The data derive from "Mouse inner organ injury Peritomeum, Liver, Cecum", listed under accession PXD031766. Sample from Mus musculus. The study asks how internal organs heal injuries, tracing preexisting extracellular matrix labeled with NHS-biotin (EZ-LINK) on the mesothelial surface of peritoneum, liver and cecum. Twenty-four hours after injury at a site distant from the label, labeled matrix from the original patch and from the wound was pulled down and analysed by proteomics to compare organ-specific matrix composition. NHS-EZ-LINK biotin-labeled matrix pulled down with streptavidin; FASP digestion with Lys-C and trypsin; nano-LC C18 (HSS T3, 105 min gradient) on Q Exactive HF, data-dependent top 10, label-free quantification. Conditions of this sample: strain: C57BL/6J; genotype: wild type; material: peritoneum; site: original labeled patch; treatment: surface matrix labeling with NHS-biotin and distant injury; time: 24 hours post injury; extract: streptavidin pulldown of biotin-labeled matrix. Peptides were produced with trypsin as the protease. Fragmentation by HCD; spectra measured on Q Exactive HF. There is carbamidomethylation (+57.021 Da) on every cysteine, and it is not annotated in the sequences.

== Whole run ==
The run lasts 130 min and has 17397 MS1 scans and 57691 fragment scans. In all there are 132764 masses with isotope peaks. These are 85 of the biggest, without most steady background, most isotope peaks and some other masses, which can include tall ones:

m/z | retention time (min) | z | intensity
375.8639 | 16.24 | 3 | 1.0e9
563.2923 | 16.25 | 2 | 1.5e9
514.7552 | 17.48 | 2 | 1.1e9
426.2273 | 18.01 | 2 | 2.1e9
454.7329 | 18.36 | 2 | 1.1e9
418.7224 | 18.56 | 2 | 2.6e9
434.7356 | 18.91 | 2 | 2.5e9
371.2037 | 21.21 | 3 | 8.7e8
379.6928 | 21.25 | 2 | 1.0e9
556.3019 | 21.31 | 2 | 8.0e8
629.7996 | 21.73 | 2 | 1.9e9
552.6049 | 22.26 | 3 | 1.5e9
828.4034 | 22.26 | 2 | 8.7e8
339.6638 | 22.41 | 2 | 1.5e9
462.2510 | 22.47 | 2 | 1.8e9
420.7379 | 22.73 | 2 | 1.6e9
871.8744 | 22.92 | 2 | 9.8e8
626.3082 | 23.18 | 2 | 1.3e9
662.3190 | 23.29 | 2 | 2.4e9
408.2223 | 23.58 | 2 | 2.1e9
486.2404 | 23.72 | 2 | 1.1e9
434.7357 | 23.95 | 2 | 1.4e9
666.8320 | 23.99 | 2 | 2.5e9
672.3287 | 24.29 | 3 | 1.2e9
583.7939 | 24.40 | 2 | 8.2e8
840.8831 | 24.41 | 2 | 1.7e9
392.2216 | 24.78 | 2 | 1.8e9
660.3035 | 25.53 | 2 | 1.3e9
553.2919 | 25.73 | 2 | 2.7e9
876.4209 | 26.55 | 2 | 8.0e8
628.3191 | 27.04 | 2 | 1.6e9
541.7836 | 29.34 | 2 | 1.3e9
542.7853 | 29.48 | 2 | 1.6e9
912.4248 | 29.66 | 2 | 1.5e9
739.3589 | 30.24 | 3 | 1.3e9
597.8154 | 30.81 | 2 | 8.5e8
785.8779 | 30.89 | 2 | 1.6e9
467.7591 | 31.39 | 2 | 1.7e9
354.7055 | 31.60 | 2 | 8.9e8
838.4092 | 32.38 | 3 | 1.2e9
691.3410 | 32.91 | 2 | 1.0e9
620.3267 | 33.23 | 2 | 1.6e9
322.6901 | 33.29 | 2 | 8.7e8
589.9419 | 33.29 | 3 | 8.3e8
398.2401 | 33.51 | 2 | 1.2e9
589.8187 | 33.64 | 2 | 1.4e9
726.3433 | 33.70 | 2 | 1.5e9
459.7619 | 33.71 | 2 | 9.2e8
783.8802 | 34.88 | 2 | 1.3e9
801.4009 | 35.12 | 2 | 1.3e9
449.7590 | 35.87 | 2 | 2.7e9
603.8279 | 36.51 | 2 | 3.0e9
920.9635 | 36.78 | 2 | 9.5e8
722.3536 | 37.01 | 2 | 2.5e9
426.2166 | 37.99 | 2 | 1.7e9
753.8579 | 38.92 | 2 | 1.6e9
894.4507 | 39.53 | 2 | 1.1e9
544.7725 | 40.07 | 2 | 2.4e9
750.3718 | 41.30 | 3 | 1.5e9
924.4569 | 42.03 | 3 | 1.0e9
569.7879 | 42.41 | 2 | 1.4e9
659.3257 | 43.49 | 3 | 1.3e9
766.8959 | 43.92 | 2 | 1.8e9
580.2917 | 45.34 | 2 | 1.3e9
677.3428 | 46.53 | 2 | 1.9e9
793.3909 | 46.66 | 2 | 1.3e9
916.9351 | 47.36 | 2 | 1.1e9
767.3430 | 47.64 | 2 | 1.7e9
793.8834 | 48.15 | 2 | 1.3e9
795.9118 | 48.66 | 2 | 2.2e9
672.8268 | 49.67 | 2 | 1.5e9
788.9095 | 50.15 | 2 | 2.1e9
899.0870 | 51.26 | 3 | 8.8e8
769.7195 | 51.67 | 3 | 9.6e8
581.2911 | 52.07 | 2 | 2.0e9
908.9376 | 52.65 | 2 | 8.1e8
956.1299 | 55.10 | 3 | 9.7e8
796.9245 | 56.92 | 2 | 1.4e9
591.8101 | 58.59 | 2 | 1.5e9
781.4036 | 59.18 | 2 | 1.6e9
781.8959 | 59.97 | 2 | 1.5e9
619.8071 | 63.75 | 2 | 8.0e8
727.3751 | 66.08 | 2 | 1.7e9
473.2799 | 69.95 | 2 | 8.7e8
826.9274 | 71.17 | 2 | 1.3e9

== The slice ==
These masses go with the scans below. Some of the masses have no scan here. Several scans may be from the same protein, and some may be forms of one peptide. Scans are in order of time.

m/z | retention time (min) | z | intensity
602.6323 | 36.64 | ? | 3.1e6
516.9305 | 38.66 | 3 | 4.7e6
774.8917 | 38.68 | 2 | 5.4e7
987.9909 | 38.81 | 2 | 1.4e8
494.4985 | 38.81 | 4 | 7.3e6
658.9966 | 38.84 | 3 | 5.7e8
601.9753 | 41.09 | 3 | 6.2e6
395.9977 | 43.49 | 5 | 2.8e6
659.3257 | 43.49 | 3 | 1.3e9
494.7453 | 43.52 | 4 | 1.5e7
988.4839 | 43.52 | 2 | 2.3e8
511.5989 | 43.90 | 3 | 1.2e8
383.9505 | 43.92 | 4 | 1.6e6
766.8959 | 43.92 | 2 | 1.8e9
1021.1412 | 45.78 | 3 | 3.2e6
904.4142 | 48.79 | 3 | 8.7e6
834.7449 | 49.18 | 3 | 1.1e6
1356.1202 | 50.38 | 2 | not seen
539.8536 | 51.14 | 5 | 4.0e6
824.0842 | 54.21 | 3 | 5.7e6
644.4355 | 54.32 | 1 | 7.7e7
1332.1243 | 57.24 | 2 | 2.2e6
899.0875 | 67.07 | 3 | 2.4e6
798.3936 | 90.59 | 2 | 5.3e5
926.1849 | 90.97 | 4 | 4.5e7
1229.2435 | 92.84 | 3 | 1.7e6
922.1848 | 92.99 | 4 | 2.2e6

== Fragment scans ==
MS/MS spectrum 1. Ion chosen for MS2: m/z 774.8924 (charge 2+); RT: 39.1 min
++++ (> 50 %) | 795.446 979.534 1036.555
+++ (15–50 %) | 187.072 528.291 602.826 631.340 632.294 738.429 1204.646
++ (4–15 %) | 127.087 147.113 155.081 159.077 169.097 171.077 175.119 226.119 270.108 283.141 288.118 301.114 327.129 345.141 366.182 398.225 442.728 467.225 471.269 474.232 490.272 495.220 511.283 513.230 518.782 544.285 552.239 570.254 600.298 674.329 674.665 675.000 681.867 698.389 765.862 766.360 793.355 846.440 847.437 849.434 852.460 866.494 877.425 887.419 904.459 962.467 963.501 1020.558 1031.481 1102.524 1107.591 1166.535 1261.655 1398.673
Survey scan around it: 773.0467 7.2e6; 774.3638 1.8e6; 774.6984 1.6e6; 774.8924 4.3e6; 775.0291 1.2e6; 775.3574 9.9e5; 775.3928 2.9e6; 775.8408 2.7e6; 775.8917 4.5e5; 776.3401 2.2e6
Fragment annotation:
175.12	y1
471.27	y5
528.29	y6
738.43	y8
795.45	y9
398.23	y9^2+
866.49	y10
979.53	y11
490.27	y11^2+
1036.56	y12
518.78	y12^2+
1107.59	y13
1204.65	y14
602.83	y14^2+
1261.66	y15
631.34	y15^2+
681.87	y16^2+
187.07	b2
288.12	b3
345.14	b4
513.23	b6
570.25	b7
270.11	b3-H2O
327.13	b4-H2O
495.22	b6-H2O
552.24	b7-H2O
793.36	b10-H2O
159.08	a2
127.09	internal GP-CO
155.08	internal GP
169.10	internal PA
171.08	internal GP(ox)
226.12	internal GPA
283.14	internal GPAG
467.23	internal PAGP(ox)AG
Plausible peptides:
* GETGPAGP(ox)AGPIGPAGAR: 0.90

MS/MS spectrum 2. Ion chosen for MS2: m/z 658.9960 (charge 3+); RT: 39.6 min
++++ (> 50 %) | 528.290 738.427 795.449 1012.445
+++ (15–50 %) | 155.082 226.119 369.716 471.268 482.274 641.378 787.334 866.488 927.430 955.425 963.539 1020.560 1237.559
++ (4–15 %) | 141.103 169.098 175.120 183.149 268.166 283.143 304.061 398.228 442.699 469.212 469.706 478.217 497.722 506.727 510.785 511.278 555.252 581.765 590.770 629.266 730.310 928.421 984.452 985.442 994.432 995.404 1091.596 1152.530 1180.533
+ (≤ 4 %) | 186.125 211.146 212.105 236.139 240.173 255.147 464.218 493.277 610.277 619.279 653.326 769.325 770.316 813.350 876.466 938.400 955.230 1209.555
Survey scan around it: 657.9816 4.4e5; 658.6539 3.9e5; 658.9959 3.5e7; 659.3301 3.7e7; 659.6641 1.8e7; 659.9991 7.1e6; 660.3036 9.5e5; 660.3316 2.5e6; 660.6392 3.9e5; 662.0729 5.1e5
Relative to scan 1, the neutral mass is about 426.20 Da heavier. Shared peaks include that scan's y1, y5, y6, y8, y9, y9^2+ and y10.
Fragment annotation:
175.12	y1
471.27	y5
236.14	y5^2+
528.29	y6
641.38	y7
738.43	y8
369.72	y8^2+
795.45	y9
398.23	y9^2+
866.49	y10
963.54	y11
482.27	y11^2+
1020.56	y12
510.79	y12^2+
1091.60	y13
629.27	b6
730.31	b7
787.33	b8
442.70	b9^2+
955.43	b10
478.22	b10^2+
1012.45	b11
506.73	b11^2+
555.25	b12^2+
1180.53	b13
590.77	b13^2+
1237.56	b14
619.28	b14^2+
769.33	b8-H2O
770.32	b8-NH3
938.40	b10-NH3
469.21	b10-H2O^2+
469.71	b10-NH3^2+
994.43	b11-H2O
497.72	b11-H2O^2+
581.77	b13-H2O^2+
610.28	b14-H2O^2+
927.43	a10
984.45	a11
1209.56	a14
653.33	prec-NH3^3+
141.10	internal PA-CO
155.08	internal GP
169.10	internal PA
183.15	internal PI-CO
211.15	internal PI
226.12	internal GPA
268.17	internal GPI
283.14	internal GPAG
493.28	internal PAGPIG
Plausible peptides:
* NGDRGETGPAGPAGPIGPAGAR: 0.99

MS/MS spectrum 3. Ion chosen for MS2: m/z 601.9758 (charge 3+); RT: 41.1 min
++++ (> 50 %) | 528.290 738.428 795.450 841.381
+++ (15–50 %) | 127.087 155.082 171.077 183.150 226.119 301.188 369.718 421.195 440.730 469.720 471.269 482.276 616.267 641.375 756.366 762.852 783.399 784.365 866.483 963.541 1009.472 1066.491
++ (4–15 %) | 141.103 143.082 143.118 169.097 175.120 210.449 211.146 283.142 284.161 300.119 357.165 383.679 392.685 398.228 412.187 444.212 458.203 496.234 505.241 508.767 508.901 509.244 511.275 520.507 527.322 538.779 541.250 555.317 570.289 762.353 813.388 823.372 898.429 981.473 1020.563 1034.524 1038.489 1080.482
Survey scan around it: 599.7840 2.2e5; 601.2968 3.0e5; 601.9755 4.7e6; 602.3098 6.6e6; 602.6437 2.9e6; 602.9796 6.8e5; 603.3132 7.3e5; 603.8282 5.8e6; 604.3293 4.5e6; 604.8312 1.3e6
Against scan 2, the neutral mass is about 171.06 Da lighter. Shared peaks include that scan's y8, y8^2+, y9, y9^2+, y10, y11, y11^2+ and y12. Moved by the same mass, divided by the ion's charge: that scan's b6 to 458.20 (b4 here), b8 to 616.27 (b6 here), b9^2+ to 357.17 (b7^2+ here), b10 to 784.37 (b8 here), b10^2+ to 392.69 (b8^2+ here).
Fragment annotation:
175.12	y1
471.27	y5
528.29	y6
641.38	y7
738.43	y8
369.72	y8^2+
795.45	y9
398.23	y9^2+
866.48	y10
963.54	y11
482.28	y11^2+
1020.56	y12
458.20	b4
616.27	b6
357.17	b7^2+
784.37	b8
392.69	b8^2+
841.38	b9
421.20	b9^2+
469.72	b10^2+
1009.47	b11
505.24	b11^2+
1066.49	b12
383.68	b8-H2O^2+
823.37	b9-H2O
412.19	b9-H2O^2+
496.23	b11-H2O^2+
756.37	a8
813.39	a9
981.47	a11
127.09	internal GP-CO
141.10	internal PA-CO
155.08	internal GP
169.10	internal PA
183.15	internal PI-CO
211.15	internal PI
226.12	internal GPA
283.14	internal GPAG
Plausible peptides:
* DRGETGPAGPAGPIGPAGAR: 0.99

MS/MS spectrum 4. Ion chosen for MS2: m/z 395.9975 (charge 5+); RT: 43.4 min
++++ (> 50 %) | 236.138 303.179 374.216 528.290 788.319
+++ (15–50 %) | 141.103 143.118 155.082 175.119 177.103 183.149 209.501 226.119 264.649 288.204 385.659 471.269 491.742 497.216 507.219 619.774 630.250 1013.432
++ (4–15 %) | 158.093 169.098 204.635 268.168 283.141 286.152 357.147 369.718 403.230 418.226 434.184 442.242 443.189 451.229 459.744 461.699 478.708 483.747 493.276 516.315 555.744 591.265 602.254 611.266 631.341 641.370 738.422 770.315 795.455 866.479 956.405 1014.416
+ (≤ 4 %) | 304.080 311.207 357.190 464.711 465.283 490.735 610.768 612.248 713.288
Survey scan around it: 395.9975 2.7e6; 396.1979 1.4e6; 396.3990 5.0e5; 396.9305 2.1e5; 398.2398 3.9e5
Against scan 2, the neutral mass is about 0.98 Da heavier. Shared peaks include that scan's y5, y5^2+, y6, y7, y8, y8^2+, y9 and y10. Moved by the same mass, divided by the ion's charge: that scan's b6 to 630.25, b8 to 788.32, b9^2+ to 443.19, b10 to 956.41, b10^2+ to 478.71.
Fragment annotation:
175.12	y1
303.18	y3
374.22	y4
471.27	y5
236.14	y5^2+
528.29	y6
264.65	y6^2+
641.37	y7
738.42	y8
369.72	y8^2+
795.46	y9
866.48	y10
630.25	b6
788.32	b8
443.19	b9^2+
956.41	b10
478.71	b10^2+
1013.43	b11
507.22	b11^2+
555.74	b12^2+
591.27	b13^2+
619.77	b14^2+
158.09	y1-NH3
286.15	y3-NH3
357.19	y4-NH3
713.29	b7-H2O
357.15	b7-H2O^2+
770.32	b8-H2O
385.66	b8-H2O^2+
434.18	b9-H2O^2+
610.77	b14-H2O^2+
611.27	b14-NH3^2+
602.25	a6
141.10	internal PA-CO
155.08	internal GP
169.10	internal PA
226.12	internal GPA
268.17	internal GPI
283.14	internal GPAG
451.23	internal PAGPAG
493.28	internal PAGPIG
Plausible peptides:
* N(deam)GDRGETGPAGPAGPIGPAGAR: 0.95

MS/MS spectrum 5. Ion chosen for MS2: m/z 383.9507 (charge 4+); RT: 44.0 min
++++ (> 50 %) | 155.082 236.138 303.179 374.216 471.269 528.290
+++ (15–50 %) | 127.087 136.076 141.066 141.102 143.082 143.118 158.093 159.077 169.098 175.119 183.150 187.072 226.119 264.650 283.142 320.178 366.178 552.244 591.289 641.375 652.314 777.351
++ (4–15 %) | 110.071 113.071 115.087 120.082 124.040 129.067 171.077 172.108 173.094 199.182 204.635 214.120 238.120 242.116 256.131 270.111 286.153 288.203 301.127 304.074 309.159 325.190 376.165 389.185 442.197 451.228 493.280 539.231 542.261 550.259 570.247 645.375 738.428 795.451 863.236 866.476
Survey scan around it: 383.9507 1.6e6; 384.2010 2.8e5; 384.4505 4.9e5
Against scan 1, this peptide measures about 16.00 Da lighter. The peaks in common include scan 1's b2, y1, y5, y6, y8 and y9.
Fragment annotation:
175.12	y1
303.18	y3
374.22	y4
471.27	y5
236.14	y5^2+
528.29	y6
264.65	y6^2+
641.38	y7
738.43	y8
795.45	y9
187.07	b2
442.20	b5
158.09	y1-NH3
286.15	y3-NH3
270.11	b3-H2O
552.24	b7-H2O
777.35	b10-H2O
159.08	a2
127.09	internal GP-CO
129.07	internal AG
141.10	internal PA-CO
155.08	internal GP
169.10	internal PA
226.12	internal GPA
238.12	internal TGP-H2O
256.13	internal TGP
283.14	internal GPAG
325.19	internal GPIG
451.23	internal PAGPAG
493.28	internal PAGPIG
Plausible peptides:
* GETGPAGPAGPIGPAGAR: 0.99

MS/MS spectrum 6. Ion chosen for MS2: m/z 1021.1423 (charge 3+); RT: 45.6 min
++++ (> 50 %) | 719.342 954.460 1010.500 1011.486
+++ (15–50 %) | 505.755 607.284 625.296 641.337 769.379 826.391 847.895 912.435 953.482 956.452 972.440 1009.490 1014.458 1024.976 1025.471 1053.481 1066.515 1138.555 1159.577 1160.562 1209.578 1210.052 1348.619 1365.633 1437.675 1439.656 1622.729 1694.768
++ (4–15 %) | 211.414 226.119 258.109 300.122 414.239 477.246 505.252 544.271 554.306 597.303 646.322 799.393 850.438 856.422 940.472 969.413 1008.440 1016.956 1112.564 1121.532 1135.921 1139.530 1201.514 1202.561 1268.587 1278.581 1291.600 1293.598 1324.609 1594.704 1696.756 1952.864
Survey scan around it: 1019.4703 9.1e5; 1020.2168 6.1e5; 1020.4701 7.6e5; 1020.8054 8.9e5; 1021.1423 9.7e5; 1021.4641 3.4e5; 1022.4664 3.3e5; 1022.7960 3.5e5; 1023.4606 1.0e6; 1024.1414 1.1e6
Fragment annotation:
554.31	y6
641.34	y7
856.42	y10
953.48	y11
477.25	y11^2+
1010.50	y12
505.76	y12^2+
1138.56	y13
1324.61	y15
1437.68	y16
719.34	y16^2+
1694.77	y19
847.90	y19^2+
956.45	y31^3+
940.47	b9
1121.53	y13-NH3
625.30	b6-NH3
226.12	internal GPA
258.11	internal P(ox)GS
Plausible peptides:
* GHRGFSGLQGP(ox)P(ox)GSP(ox)GSP(ox)GEQGPSGASGPAGPR: 0.25
* GH(ox)RGFSGLQGPP(ox)GSP(ox)GSP(ox)GEQGPSGASGPAGPR: 0.10

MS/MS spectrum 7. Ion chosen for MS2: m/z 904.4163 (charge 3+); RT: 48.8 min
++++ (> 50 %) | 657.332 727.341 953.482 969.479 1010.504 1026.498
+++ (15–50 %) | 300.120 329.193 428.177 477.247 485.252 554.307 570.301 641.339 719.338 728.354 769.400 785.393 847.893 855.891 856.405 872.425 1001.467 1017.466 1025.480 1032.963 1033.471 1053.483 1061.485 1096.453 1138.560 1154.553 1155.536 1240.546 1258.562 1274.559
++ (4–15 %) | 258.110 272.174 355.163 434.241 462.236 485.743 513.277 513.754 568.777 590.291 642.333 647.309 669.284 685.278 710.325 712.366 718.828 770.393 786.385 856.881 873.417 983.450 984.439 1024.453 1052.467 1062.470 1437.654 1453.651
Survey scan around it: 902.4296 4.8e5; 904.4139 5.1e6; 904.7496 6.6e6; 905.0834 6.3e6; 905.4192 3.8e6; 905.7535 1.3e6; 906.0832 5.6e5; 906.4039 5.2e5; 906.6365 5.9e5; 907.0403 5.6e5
Fragment annotation:
272.17	y2
329.19	y3
513.28	y5
570.30	y6
657.33	y7
785.39	y9
872.43	y10
969.48	y11
1026.50	y12
513.75	y12^2+
1154.55	y13
1453.65	y16
727.34	y16^2+
855.89	y19^2+
984.44	y22^2+
1032.96	y23^2+
1061.49	y24^2+
462.24	b5
590.29	b6
647.31	b7
1001.47	b11
1258.56	b14
568.78	y13-H2O^2+
718.83	y16-NH3^2+
1024.45	y23-NH3^2+
1052.47	y24-H2O^2+
983.45	b11-H2O
1240.55	b14-H2O
434.24	a5
258.11	internal EQ
300.12	internal P(ox)GE
355.16	internal PP(ox)GS
428.18	internal P(ox)GEQ
1033.47	y23^2+ isotope
Plausible peptides:
* GFSGLQGPP(ox)GSP(ox)GSP(ox)GEQGPSGASGP(ox)AGPR: 0.70

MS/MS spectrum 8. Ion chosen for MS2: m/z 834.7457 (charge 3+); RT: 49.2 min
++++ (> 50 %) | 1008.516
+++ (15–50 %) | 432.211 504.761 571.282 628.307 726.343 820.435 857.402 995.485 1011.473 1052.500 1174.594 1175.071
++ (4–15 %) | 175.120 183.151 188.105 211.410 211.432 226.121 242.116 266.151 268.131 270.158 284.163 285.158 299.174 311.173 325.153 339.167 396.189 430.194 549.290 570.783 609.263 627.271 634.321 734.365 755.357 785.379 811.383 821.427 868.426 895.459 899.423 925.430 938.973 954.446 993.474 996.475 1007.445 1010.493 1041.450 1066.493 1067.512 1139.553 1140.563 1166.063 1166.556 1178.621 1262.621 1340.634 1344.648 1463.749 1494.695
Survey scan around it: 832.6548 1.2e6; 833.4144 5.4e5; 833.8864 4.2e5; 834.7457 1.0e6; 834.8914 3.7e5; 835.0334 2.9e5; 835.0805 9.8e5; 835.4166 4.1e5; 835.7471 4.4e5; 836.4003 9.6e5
Fragment annotation:
175.12	y1
571.28	y5
628.31	y6
895.46	y9
1008.52	y10
504.76	y10^2+
1178.62	y12
1010.49	y21^2+
1174.59	y25^2+
268.13	b3
325.15	b4
627.27	b8
925.43	b11
1494.70	b17
270.16	y2-H2O
821.43	y8-NH3
1166.06	y25-NH3^2+
609.26	b8-H2O
284.16	internal GLP(ox)
285.16	internal GLN
299.17	internal P(ox)GK
1166.56	y25-NH3^2+ isotope
Plausible peptides:
* GPP(ox)GSAGSP(ox)GKDGLNGLP(ox)GPIGP(ox)P(ox)GP(ox)R: 0.35

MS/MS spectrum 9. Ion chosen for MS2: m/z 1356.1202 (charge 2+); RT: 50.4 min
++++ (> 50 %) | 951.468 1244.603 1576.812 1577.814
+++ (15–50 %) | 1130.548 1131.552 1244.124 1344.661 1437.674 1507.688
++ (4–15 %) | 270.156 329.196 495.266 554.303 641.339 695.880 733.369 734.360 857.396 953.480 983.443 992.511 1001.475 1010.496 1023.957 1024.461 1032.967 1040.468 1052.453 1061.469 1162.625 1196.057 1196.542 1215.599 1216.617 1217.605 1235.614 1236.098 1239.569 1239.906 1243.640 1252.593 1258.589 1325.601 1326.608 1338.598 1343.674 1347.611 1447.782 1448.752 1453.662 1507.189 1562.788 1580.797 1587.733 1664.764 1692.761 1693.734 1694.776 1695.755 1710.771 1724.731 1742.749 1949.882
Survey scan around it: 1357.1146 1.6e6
Fragment annotation:
329.20	y3
554.30	y6
641.34	y7
953.48	y11
1010.50	y12
1437.67	y16
1694.78	y19
1032.97	y23^2+
1061.47	y24^2+
1507.69	y17-NH3
1023.96	y23-H2O^2+
1024.46	y23-NH3^2+
1347.61	prec-NH3^2+
Plausible peptides:
* GFSGLQGP(ox)P(ox)GSP(ox)GSP(ox)GEQGPSGASGPAGPR: 0.40

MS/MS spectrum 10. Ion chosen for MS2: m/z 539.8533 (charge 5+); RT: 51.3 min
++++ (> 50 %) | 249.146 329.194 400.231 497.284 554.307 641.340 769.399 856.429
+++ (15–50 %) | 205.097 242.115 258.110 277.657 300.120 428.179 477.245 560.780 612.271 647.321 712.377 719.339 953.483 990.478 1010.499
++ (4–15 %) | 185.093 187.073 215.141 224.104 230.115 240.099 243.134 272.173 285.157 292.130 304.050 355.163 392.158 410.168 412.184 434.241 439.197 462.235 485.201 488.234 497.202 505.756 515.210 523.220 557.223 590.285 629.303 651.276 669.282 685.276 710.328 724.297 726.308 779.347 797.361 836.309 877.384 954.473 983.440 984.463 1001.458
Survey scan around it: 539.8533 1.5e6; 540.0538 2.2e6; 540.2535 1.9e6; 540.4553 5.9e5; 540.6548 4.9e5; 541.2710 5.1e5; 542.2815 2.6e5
Fragment annotation:
272.17	y2
329.19	y3
400.23	y4
497.28	y5
249.15	y5^2+
554.31	y6
277.66	y6^2+
641.34	y7
712.38	y8
769.40	y9
856.43	y10
953.48	y11
477.25	y11^2+
1010.50	y12
505.76	y12^2+
719.34	y16^2+
205.10	b2
292.13	b3
462.24	b5
647.32	b7
560.78	y13-H2O^2+
629.30	b7-H2O
434.24	a5
185.09	internal PS
187.07	internal GE
224.10	internal GPS-H2O
230.12	internal EQ-CO
240.10	internal EQ-H2O
242.12	internal GPS
258.11	internal EQ
300.12	internal P(ox)GE
355.16	internal PP(ox)GS
412.18	internal EQGP
428.18	internal P(ox)GEQ
485.20	internal P(ox)GEQG
515.21	internal P(ox)GSP(ox)GS
557.22	internal P(ox)GSP(ox)GE
Plausible peptides:
* GFSGLQGPP(ox)GSP(ox)GSP(ox)GEQGPSGASGPAGPR: 0.70

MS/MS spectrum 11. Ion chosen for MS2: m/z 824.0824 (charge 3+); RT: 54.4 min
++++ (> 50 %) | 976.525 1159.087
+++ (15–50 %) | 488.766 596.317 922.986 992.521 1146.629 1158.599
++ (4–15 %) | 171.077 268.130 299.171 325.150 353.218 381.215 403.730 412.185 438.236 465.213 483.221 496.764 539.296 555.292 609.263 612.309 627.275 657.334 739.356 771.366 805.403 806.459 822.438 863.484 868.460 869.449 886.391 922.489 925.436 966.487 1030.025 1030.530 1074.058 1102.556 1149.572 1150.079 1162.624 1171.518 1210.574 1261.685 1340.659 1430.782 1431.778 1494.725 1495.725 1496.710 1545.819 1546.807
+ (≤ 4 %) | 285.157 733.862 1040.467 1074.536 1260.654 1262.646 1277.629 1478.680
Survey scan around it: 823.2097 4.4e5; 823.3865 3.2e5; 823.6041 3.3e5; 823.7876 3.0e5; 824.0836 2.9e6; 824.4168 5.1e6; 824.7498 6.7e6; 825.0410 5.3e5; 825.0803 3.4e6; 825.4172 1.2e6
Fragment annotation:
539.30	y5
596.32	y6
806.46	y8
403.73	y8^2+
863.48	y9
976.53	y10
488.77	y10^2+
1146.63	y12
1430.78	y15
1545.82	y16
922.49	y19^2+
1030.03	y22^2+
1158.60	y25^2+
268.13	b3
325.15	b4
412.19	b5
483.22	b6
627.28	b8
925.44	b11
1040.47	b12
1210.57	b14
1494.73	b17
966.49	b22^2+
1149.57	y25-H2O^2+
1150.08	y25-NH3^2+
465.21	b6-H2O
609.26	b8-H2O
739.36	b17-NH3^2+
171.08	internal P(ox)G
285.16	internal GLN
299.17	internal P(ox)GK
381.22	internal LP(ox)GP
438.24	internal P(ox)GPIG
922.99	y19^2+ isotope
1030.53	y22^2+ isotope
1431.78	y15 isotope
1495.73	b17 isotope
Plausible peptides:
* GPP(ox)GSAGSP(ox)GKDGLNGLP(ox)GPIGPP(ox)GPR: 0.60
* GP(ox)PGSAGSP(ox)GKDGLNGLP(ox)GPIGPP(ox)GPR: 0.05

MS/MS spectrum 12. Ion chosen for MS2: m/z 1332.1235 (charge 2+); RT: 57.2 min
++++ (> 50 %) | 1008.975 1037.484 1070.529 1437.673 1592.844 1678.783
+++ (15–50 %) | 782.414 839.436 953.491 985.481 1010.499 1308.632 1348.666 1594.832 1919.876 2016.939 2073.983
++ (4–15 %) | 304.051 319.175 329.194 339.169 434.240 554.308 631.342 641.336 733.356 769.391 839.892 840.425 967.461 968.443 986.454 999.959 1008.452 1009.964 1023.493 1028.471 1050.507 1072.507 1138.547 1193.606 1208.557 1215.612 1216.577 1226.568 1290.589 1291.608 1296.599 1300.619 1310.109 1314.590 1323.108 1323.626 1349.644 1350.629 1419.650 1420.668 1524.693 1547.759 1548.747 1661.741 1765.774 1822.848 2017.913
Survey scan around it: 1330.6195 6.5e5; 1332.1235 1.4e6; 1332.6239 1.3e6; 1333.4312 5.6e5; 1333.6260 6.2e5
Fragment annotation:
329.19	y3
554.31	y6
641.34	y7
769.39	y9
953.49	y11
1010.50	y12
1138.55	y13
1437.67	y16
1524.69	y17
1678.78	y19
839.89	y19^2+
1822.85	y21
1919.88	y22
2016.94	y23
1008.98	y23^2+
2073.98	y24
1037.48	y24^2+
985.48	b11
1226.57	b14
1419.65	y16-H2O
1420.67	y16-NH3
1661.74	y19-NH3
999.96	y23-H2O^2+
1028.47	y24-H2O^2+
967.46	b11-H2O
968.44	b11-NH3
1208.56	b14-H2O
1323.11	prec-H2O^2+
1323.63	prec-NH3^2+
339.17	internal PPGS
Plausible peptides:
* GFSGLQGPPGSPGSP(ox)GEQGPSGASGPAGPR: 0.40

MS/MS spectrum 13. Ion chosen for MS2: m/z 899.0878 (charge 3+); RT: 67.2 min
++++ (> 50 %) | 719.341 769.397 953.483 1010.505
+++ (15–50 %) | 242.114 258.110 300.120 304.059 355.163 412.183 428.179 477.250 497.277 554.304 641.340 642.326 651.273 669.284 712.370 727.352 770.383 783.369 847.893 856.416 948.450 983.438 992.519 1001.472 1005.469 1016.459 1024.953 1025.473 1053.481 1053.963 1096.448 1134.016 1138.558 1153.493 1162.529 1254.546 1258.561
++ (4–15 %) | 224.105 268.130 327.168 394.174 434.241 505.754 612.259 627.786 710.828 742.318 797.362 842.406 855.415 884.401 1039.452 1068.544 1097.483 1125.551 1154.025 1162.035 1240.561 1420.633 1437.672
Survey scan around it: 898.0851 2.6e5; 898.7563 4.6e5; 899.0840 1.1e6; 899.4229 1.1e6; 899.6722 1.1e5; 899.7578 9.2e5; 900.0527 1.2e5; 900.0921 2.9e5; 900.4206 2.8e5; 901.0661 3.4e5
Fragment annotation:
497.28	y5
554.30	y6
641.34	y7
712.37	y8
769.40	y9
856.42	y10
953.48	y11
477.25	y11^2+
1010.51	y12
505.75	y12^2+
1138.56	y13
1437.67	y16
719.34	y16^2+
847.89	y19^2+
1024.95	y23^2+
1053.48	y24^2+
1001.47	b11
1258.56	b14
1420.63	y16-NH3
710.83	y16-NH3^2+
1016.46	y23-NH3^2+
727.35	b8-NH3
1097.48	b12-NH3
1240.56	b14-H2O
224.11	internal GPS-H2O
242.11	internal GPS
258.11	internal EQ
268.13	internal GPP(ox)
300.12	internal P(ox)GE
355.16	internal PP(ox)GS
412.18	internal EQGP
428.18	internal P(ox)GEQ
Plausible peptides:
* GFSGLQGPP(ox)GSP(ox)GSP(ox)GEQGPSGASGPAGPR: 0.35

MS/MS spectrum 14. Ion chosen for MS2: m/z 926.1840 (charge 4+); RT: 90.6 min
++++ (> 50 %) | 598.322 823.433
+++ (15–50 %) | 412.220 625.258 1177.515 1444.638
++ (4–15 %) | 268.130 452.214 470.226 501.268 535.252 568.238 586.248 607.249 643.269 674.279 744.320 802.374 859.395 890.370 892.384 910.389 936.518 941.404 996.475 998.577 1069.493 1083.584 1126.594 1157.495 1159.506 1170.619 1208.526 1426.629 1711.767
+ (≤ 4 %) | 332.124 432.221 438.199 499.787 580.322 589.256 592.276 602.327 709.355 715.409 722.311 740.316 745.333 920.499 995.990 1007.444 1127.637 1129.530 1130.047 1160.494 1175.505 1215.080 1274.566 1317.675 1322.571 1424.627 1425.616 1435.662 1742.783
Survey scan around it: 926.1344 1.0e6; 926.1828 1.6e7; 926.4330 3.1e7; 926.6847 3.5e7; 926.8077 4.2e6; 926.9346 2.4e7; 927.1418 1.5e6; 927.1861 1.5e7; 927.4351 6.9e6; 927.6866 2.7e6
Fragment annotation:
501.27	y4
598.32	y5
823.43	y7
412.22	y7^2+
936.52	y8
1083.58	y9
1170.62	y10
1317.68	y11
995.99	y18^2+
586.25	b7
643.27	b8
740.32	b9
910.39	b11
1007.44	b12
1177.52	b14
1274.57	b15
1444.64	b17
1711.77	b20
709.36	y6-NH3
568.24	b7-H2O
625.26	b8-H2O
722.31	b9-H2O
892.38	b11-H2O
1159.51	b14-H2O
1426.63	b17-H2O
268.13	internal GPP(ox)
438.20	internal P(ox)GPP(ox)G
452.21	internal PPQE
535.25	internal PP(ox)GPP(ox)G
Plausible peptides:
* TGDSGPAGPP(ox)GPP(ox)GPP(ox)GPP(ox)GPPSGGYDFSFLPQPPQEK: 0.35

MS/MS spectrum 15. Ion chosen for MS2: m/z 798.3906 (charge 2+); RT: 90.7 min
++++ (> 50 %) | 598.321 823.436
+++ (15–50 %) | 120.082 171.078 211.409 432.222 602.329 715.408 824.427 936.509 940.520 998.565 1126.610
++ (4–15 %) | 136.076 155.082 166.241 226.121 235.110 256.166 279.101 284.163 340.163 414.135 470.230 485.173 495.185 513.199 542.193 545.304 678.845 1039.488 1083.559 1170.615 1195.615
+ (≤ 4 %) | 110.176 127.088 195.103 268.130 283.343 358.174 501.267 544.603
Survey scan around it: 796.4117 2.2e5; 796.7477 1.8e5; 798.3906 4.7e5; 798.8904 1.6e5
Fragment annotation:
501.27	y4
598.32	y5
823.44	y7
936.51	y8
1170.62	y10
279.10	b2
513.20	b4
495.19	b4-H2O
120.08	immonium F
136.08	immonium Y
Plausible peptides:
* YDFSFLPQPPQEK: 0.99

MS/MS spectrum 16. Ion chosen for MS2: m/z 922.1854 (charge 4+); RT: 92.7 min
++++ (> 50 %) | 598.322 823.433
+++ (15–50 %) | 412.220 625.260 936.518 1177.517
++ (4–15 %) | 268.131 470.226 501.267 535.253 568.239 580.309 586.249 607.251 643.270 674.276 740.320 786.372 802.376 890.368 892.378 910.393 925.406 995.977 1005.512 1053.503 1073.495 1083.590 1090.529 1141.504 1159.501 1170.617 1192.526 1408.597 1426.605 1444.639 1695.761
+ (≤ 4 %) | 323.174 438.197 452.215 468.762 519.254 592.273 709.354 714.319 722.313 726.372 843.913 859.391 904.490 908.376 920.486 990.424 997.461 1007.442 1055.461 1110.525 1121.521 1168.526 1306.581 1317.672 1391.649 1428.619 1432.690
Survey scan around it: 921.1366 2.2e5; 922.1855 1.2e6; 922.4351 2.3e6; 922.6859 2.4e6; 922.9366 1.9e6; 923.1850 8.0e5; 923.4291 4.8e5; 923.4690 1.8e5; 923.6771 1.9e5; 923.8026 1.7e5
Fragment annotation:
501.27	y4
598.32	y5
823.43	y7
412.22	y7^2+
936.52	y8
468.76	y8^2+
1083.59	y9
1170.62	y10
995.98	y18^2+
586.25	b7
643.27	b8
740.32	b9
910.39	b11
1007.44	b12
1177.52	b14
1444.64	b17
1695.76	b20
580.31	y5-H2O
709.35	y6-NH3
568.24	b7-H2O
625.26	b8-H2O
722.31	b9-H2O
892.38	b11-H2O
1159.50	b14-H2O
268.13	internal GPP(ox)
323.17	internal PQP
438.20	internal P(ox)GPP(ox)G
452.22	internal PPQE
519.25	internal PP(ox)GPPG
535.25	internal PP(ox)GPP(ox)G
Plausible peptides:
* TGDSGPAGPP(ox)GPP(ox)GPP(ox)GPPGPPSGGYDFSFLPQPPQEK: 0.35

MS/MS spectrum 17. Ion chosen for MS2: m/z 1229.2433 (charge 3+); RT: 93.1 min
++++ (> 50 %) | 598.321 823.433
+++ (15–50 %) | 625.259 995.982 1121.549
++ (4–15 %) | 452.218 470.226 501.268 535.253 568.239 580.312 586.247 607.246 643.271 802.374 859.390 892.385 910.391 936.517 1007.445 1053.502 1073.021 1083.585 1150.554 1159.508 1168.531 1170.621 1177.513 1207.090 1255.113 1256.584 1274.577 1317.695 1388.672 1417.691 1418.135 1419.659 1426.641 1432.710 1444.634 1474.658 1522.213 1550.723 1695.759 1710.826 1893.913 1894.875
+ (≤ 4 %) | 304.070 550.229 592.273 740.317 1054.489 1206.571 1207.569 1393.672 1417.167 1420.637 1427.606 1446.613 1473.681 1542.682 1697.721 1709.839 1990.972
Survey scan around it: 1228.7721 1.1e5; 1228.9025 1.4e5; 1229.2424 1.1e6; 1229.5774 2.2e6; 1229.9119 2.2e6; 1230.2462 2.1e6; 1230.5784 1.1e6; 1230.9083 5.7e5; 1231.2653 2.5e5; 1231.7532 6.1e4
Relative to scan 15, the neutral mass is about 2089.94 Da heavier. Recurring here: scan 15's y4, y5, y7, y8 and y10.
Fragment annotation:
501.27	y4
598.32	y5
823.43	y7
936.52	y8
1083.59	y9
1170.62	y10
1317.70	y11
1432.71	y12
1709.84	y15
1893.91	y17
1990.97	y18
995.98	y18^2+
1073.02	y20^2+
1121.55	y21^2+
1206.57	y23^2+
1255.11	y24^2+
1388.67	y27^2+
1417.17	y28^2+
1473.68	y29^2+
1522.21	y30^2+
1550.72	y31^2+
586.25	b7
643.27	b8
740.32	b9
910.39	b11
1007.45	b12
1177.51	b14
1274.58	b15
1444.63	b17
1695.76	b20
580.31	y5-H2O
568.24	b7-H2O
625.26	b8-H2O
892.39	b11-H2O
1159.51	b14-H2O
1426.64	b17-H2O
452.22	internal PPQE
535.25	internal PP(ox)GPP(ox)G
Plausible peptides:
* TGDSGPAGPP(ox)GPP(ox)GPP(ox)GPPGPPSGGYDFSFLPQPPQEK: 0.70

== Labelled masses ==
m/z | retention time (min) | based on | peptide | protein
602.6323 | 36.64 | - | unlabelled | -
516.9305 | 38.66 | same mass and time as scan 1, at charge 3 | GETGPAGP(ox)AGPIGPAGAR | Col1a1
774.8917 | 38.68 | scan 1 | GETGPAGP(ox)AGPIGPAGAR | Col1a1
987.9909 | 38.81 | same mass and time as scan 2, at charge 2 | NGDRGETGPAGPAGPIGPAGAR | Col1a1
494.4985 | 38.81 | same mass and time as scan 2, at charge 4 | NGDRGETGPAGPAGPIGPAGAR | Col1a1
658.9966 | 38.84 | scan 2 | NGDRGETGPAGPAGPIGPAGAR | Col1a1
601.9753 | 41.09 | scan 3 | DRGETGPAGPAGPIGPAGAR | Col1a1
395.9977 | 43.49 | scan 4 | N(deam)GDRGETGPAGPAGPIGPAGAR | Col1a1
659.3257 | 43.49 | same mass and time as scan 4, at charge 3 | N(deam)GDRGETGPAGPAGPIGPAGAR | Col1a1
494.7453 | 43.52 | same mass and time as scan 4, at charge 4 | N(deam)GDRGETGPAGPAGPIGPAGAR | Col1a1
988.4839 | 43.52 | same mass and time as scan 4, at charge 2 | N(deam)GDRGETGPAGPAGPIGPAGAR | Col1a1
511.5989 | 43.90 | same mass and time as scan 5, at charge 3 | GETGPAGPAGPIGPAGAR | Col1a1
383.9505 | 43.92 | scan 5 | GETGPAGPAGPIGPAGAR | Col1a1
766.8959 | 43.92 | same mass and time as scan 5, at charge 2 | GETGPAGPAGPIGPAGAR | Col1a1
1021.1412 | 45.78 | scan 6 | GHRGFSGLQGP(ox)P(ox)GSP(ox)GSP(ox)GEQGPSGASGPAGPR (only a guess) | Col1a1, if the peptide is right
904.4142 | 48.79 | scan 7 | GFSGLQGPP(ox)GSP(ox)GSP(ox)GEQGPSGASGP(ox)AGPR (uncertain) | Col1a1, if the peptide is right
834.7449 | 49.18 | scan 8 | GPP(ox)GSAGSP(ox)GKDGLNGLP(ox)GPIGP(ox)P(ox)GP(ox)R (only a guess) | Col1a1, if the peptide is right
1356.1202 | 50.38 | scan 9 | GFSGLQGP(ox)P(ox)GSP(ox)GSP(ox)GEQGPSGASGPAGPR (only a guess) | Col1a1, if the peptide is right
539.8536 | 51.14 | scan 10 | GFSGLQGPP(ox)GSP(ox)GSP(ox)GEQGPSGASGPAGPR (uncertain) | Col1a1, if the peptide is right
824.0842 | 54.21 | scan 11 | GPP(ox)GSAGSP(ox)GKDGLNGLP(ox)GPIGPP(ox)GPR (uncertain) | Col1a1, if the peptide is right
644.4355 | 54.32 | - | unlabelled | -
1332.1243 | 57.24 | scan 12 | GFSGLQGPPGSPGSP(ox)GEQGPSGASGPAGPR (only a guess) | Col1a1, if the peptide is right
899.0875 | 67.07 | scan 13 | GFSGLQGPP(ox)GSP(ox)GSP(ox)GEQGPSGASGPAGPR (only a guess) | Col1a1, if the peptide is right
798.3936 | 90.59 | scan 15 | YDFSFLPQPPQEK | Col1a1
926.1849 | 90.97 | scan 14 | TGDSGPAGPP(ox)GPP(ox)GPP(ox)GPP(ox)GPPSGGYDFSFLPQPPQEK (only a guess) | Col1a1, if the peptide is right
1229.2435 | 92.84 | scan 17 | TGDSGPAGPP(ox)GPP(ox)GPP(ox)GPPGPPSGGYDFSFLPQPPQEK (uncertain) | Col1a1, if the peptide is right
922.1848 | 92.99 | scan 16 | TGDSGPAGPP(ox)GPP(ox)GPP(ox)GPPGPPSGGYDFSFLPQPPQEK (only a guess) | Col1a1, if the peptide is right

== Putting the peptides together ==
- Scans 1, 2, 3, 4, 5 and 15: 4 peptides of Collagen alpha-1(I) chain (Col1a1, P11087). These scans cover residues 1052-1073 and 1185-1197 of its 1453 residues. Scans 6, 7, 8, 9, 10, 11, 12, 13, 14, 16 and 17 may belong here too.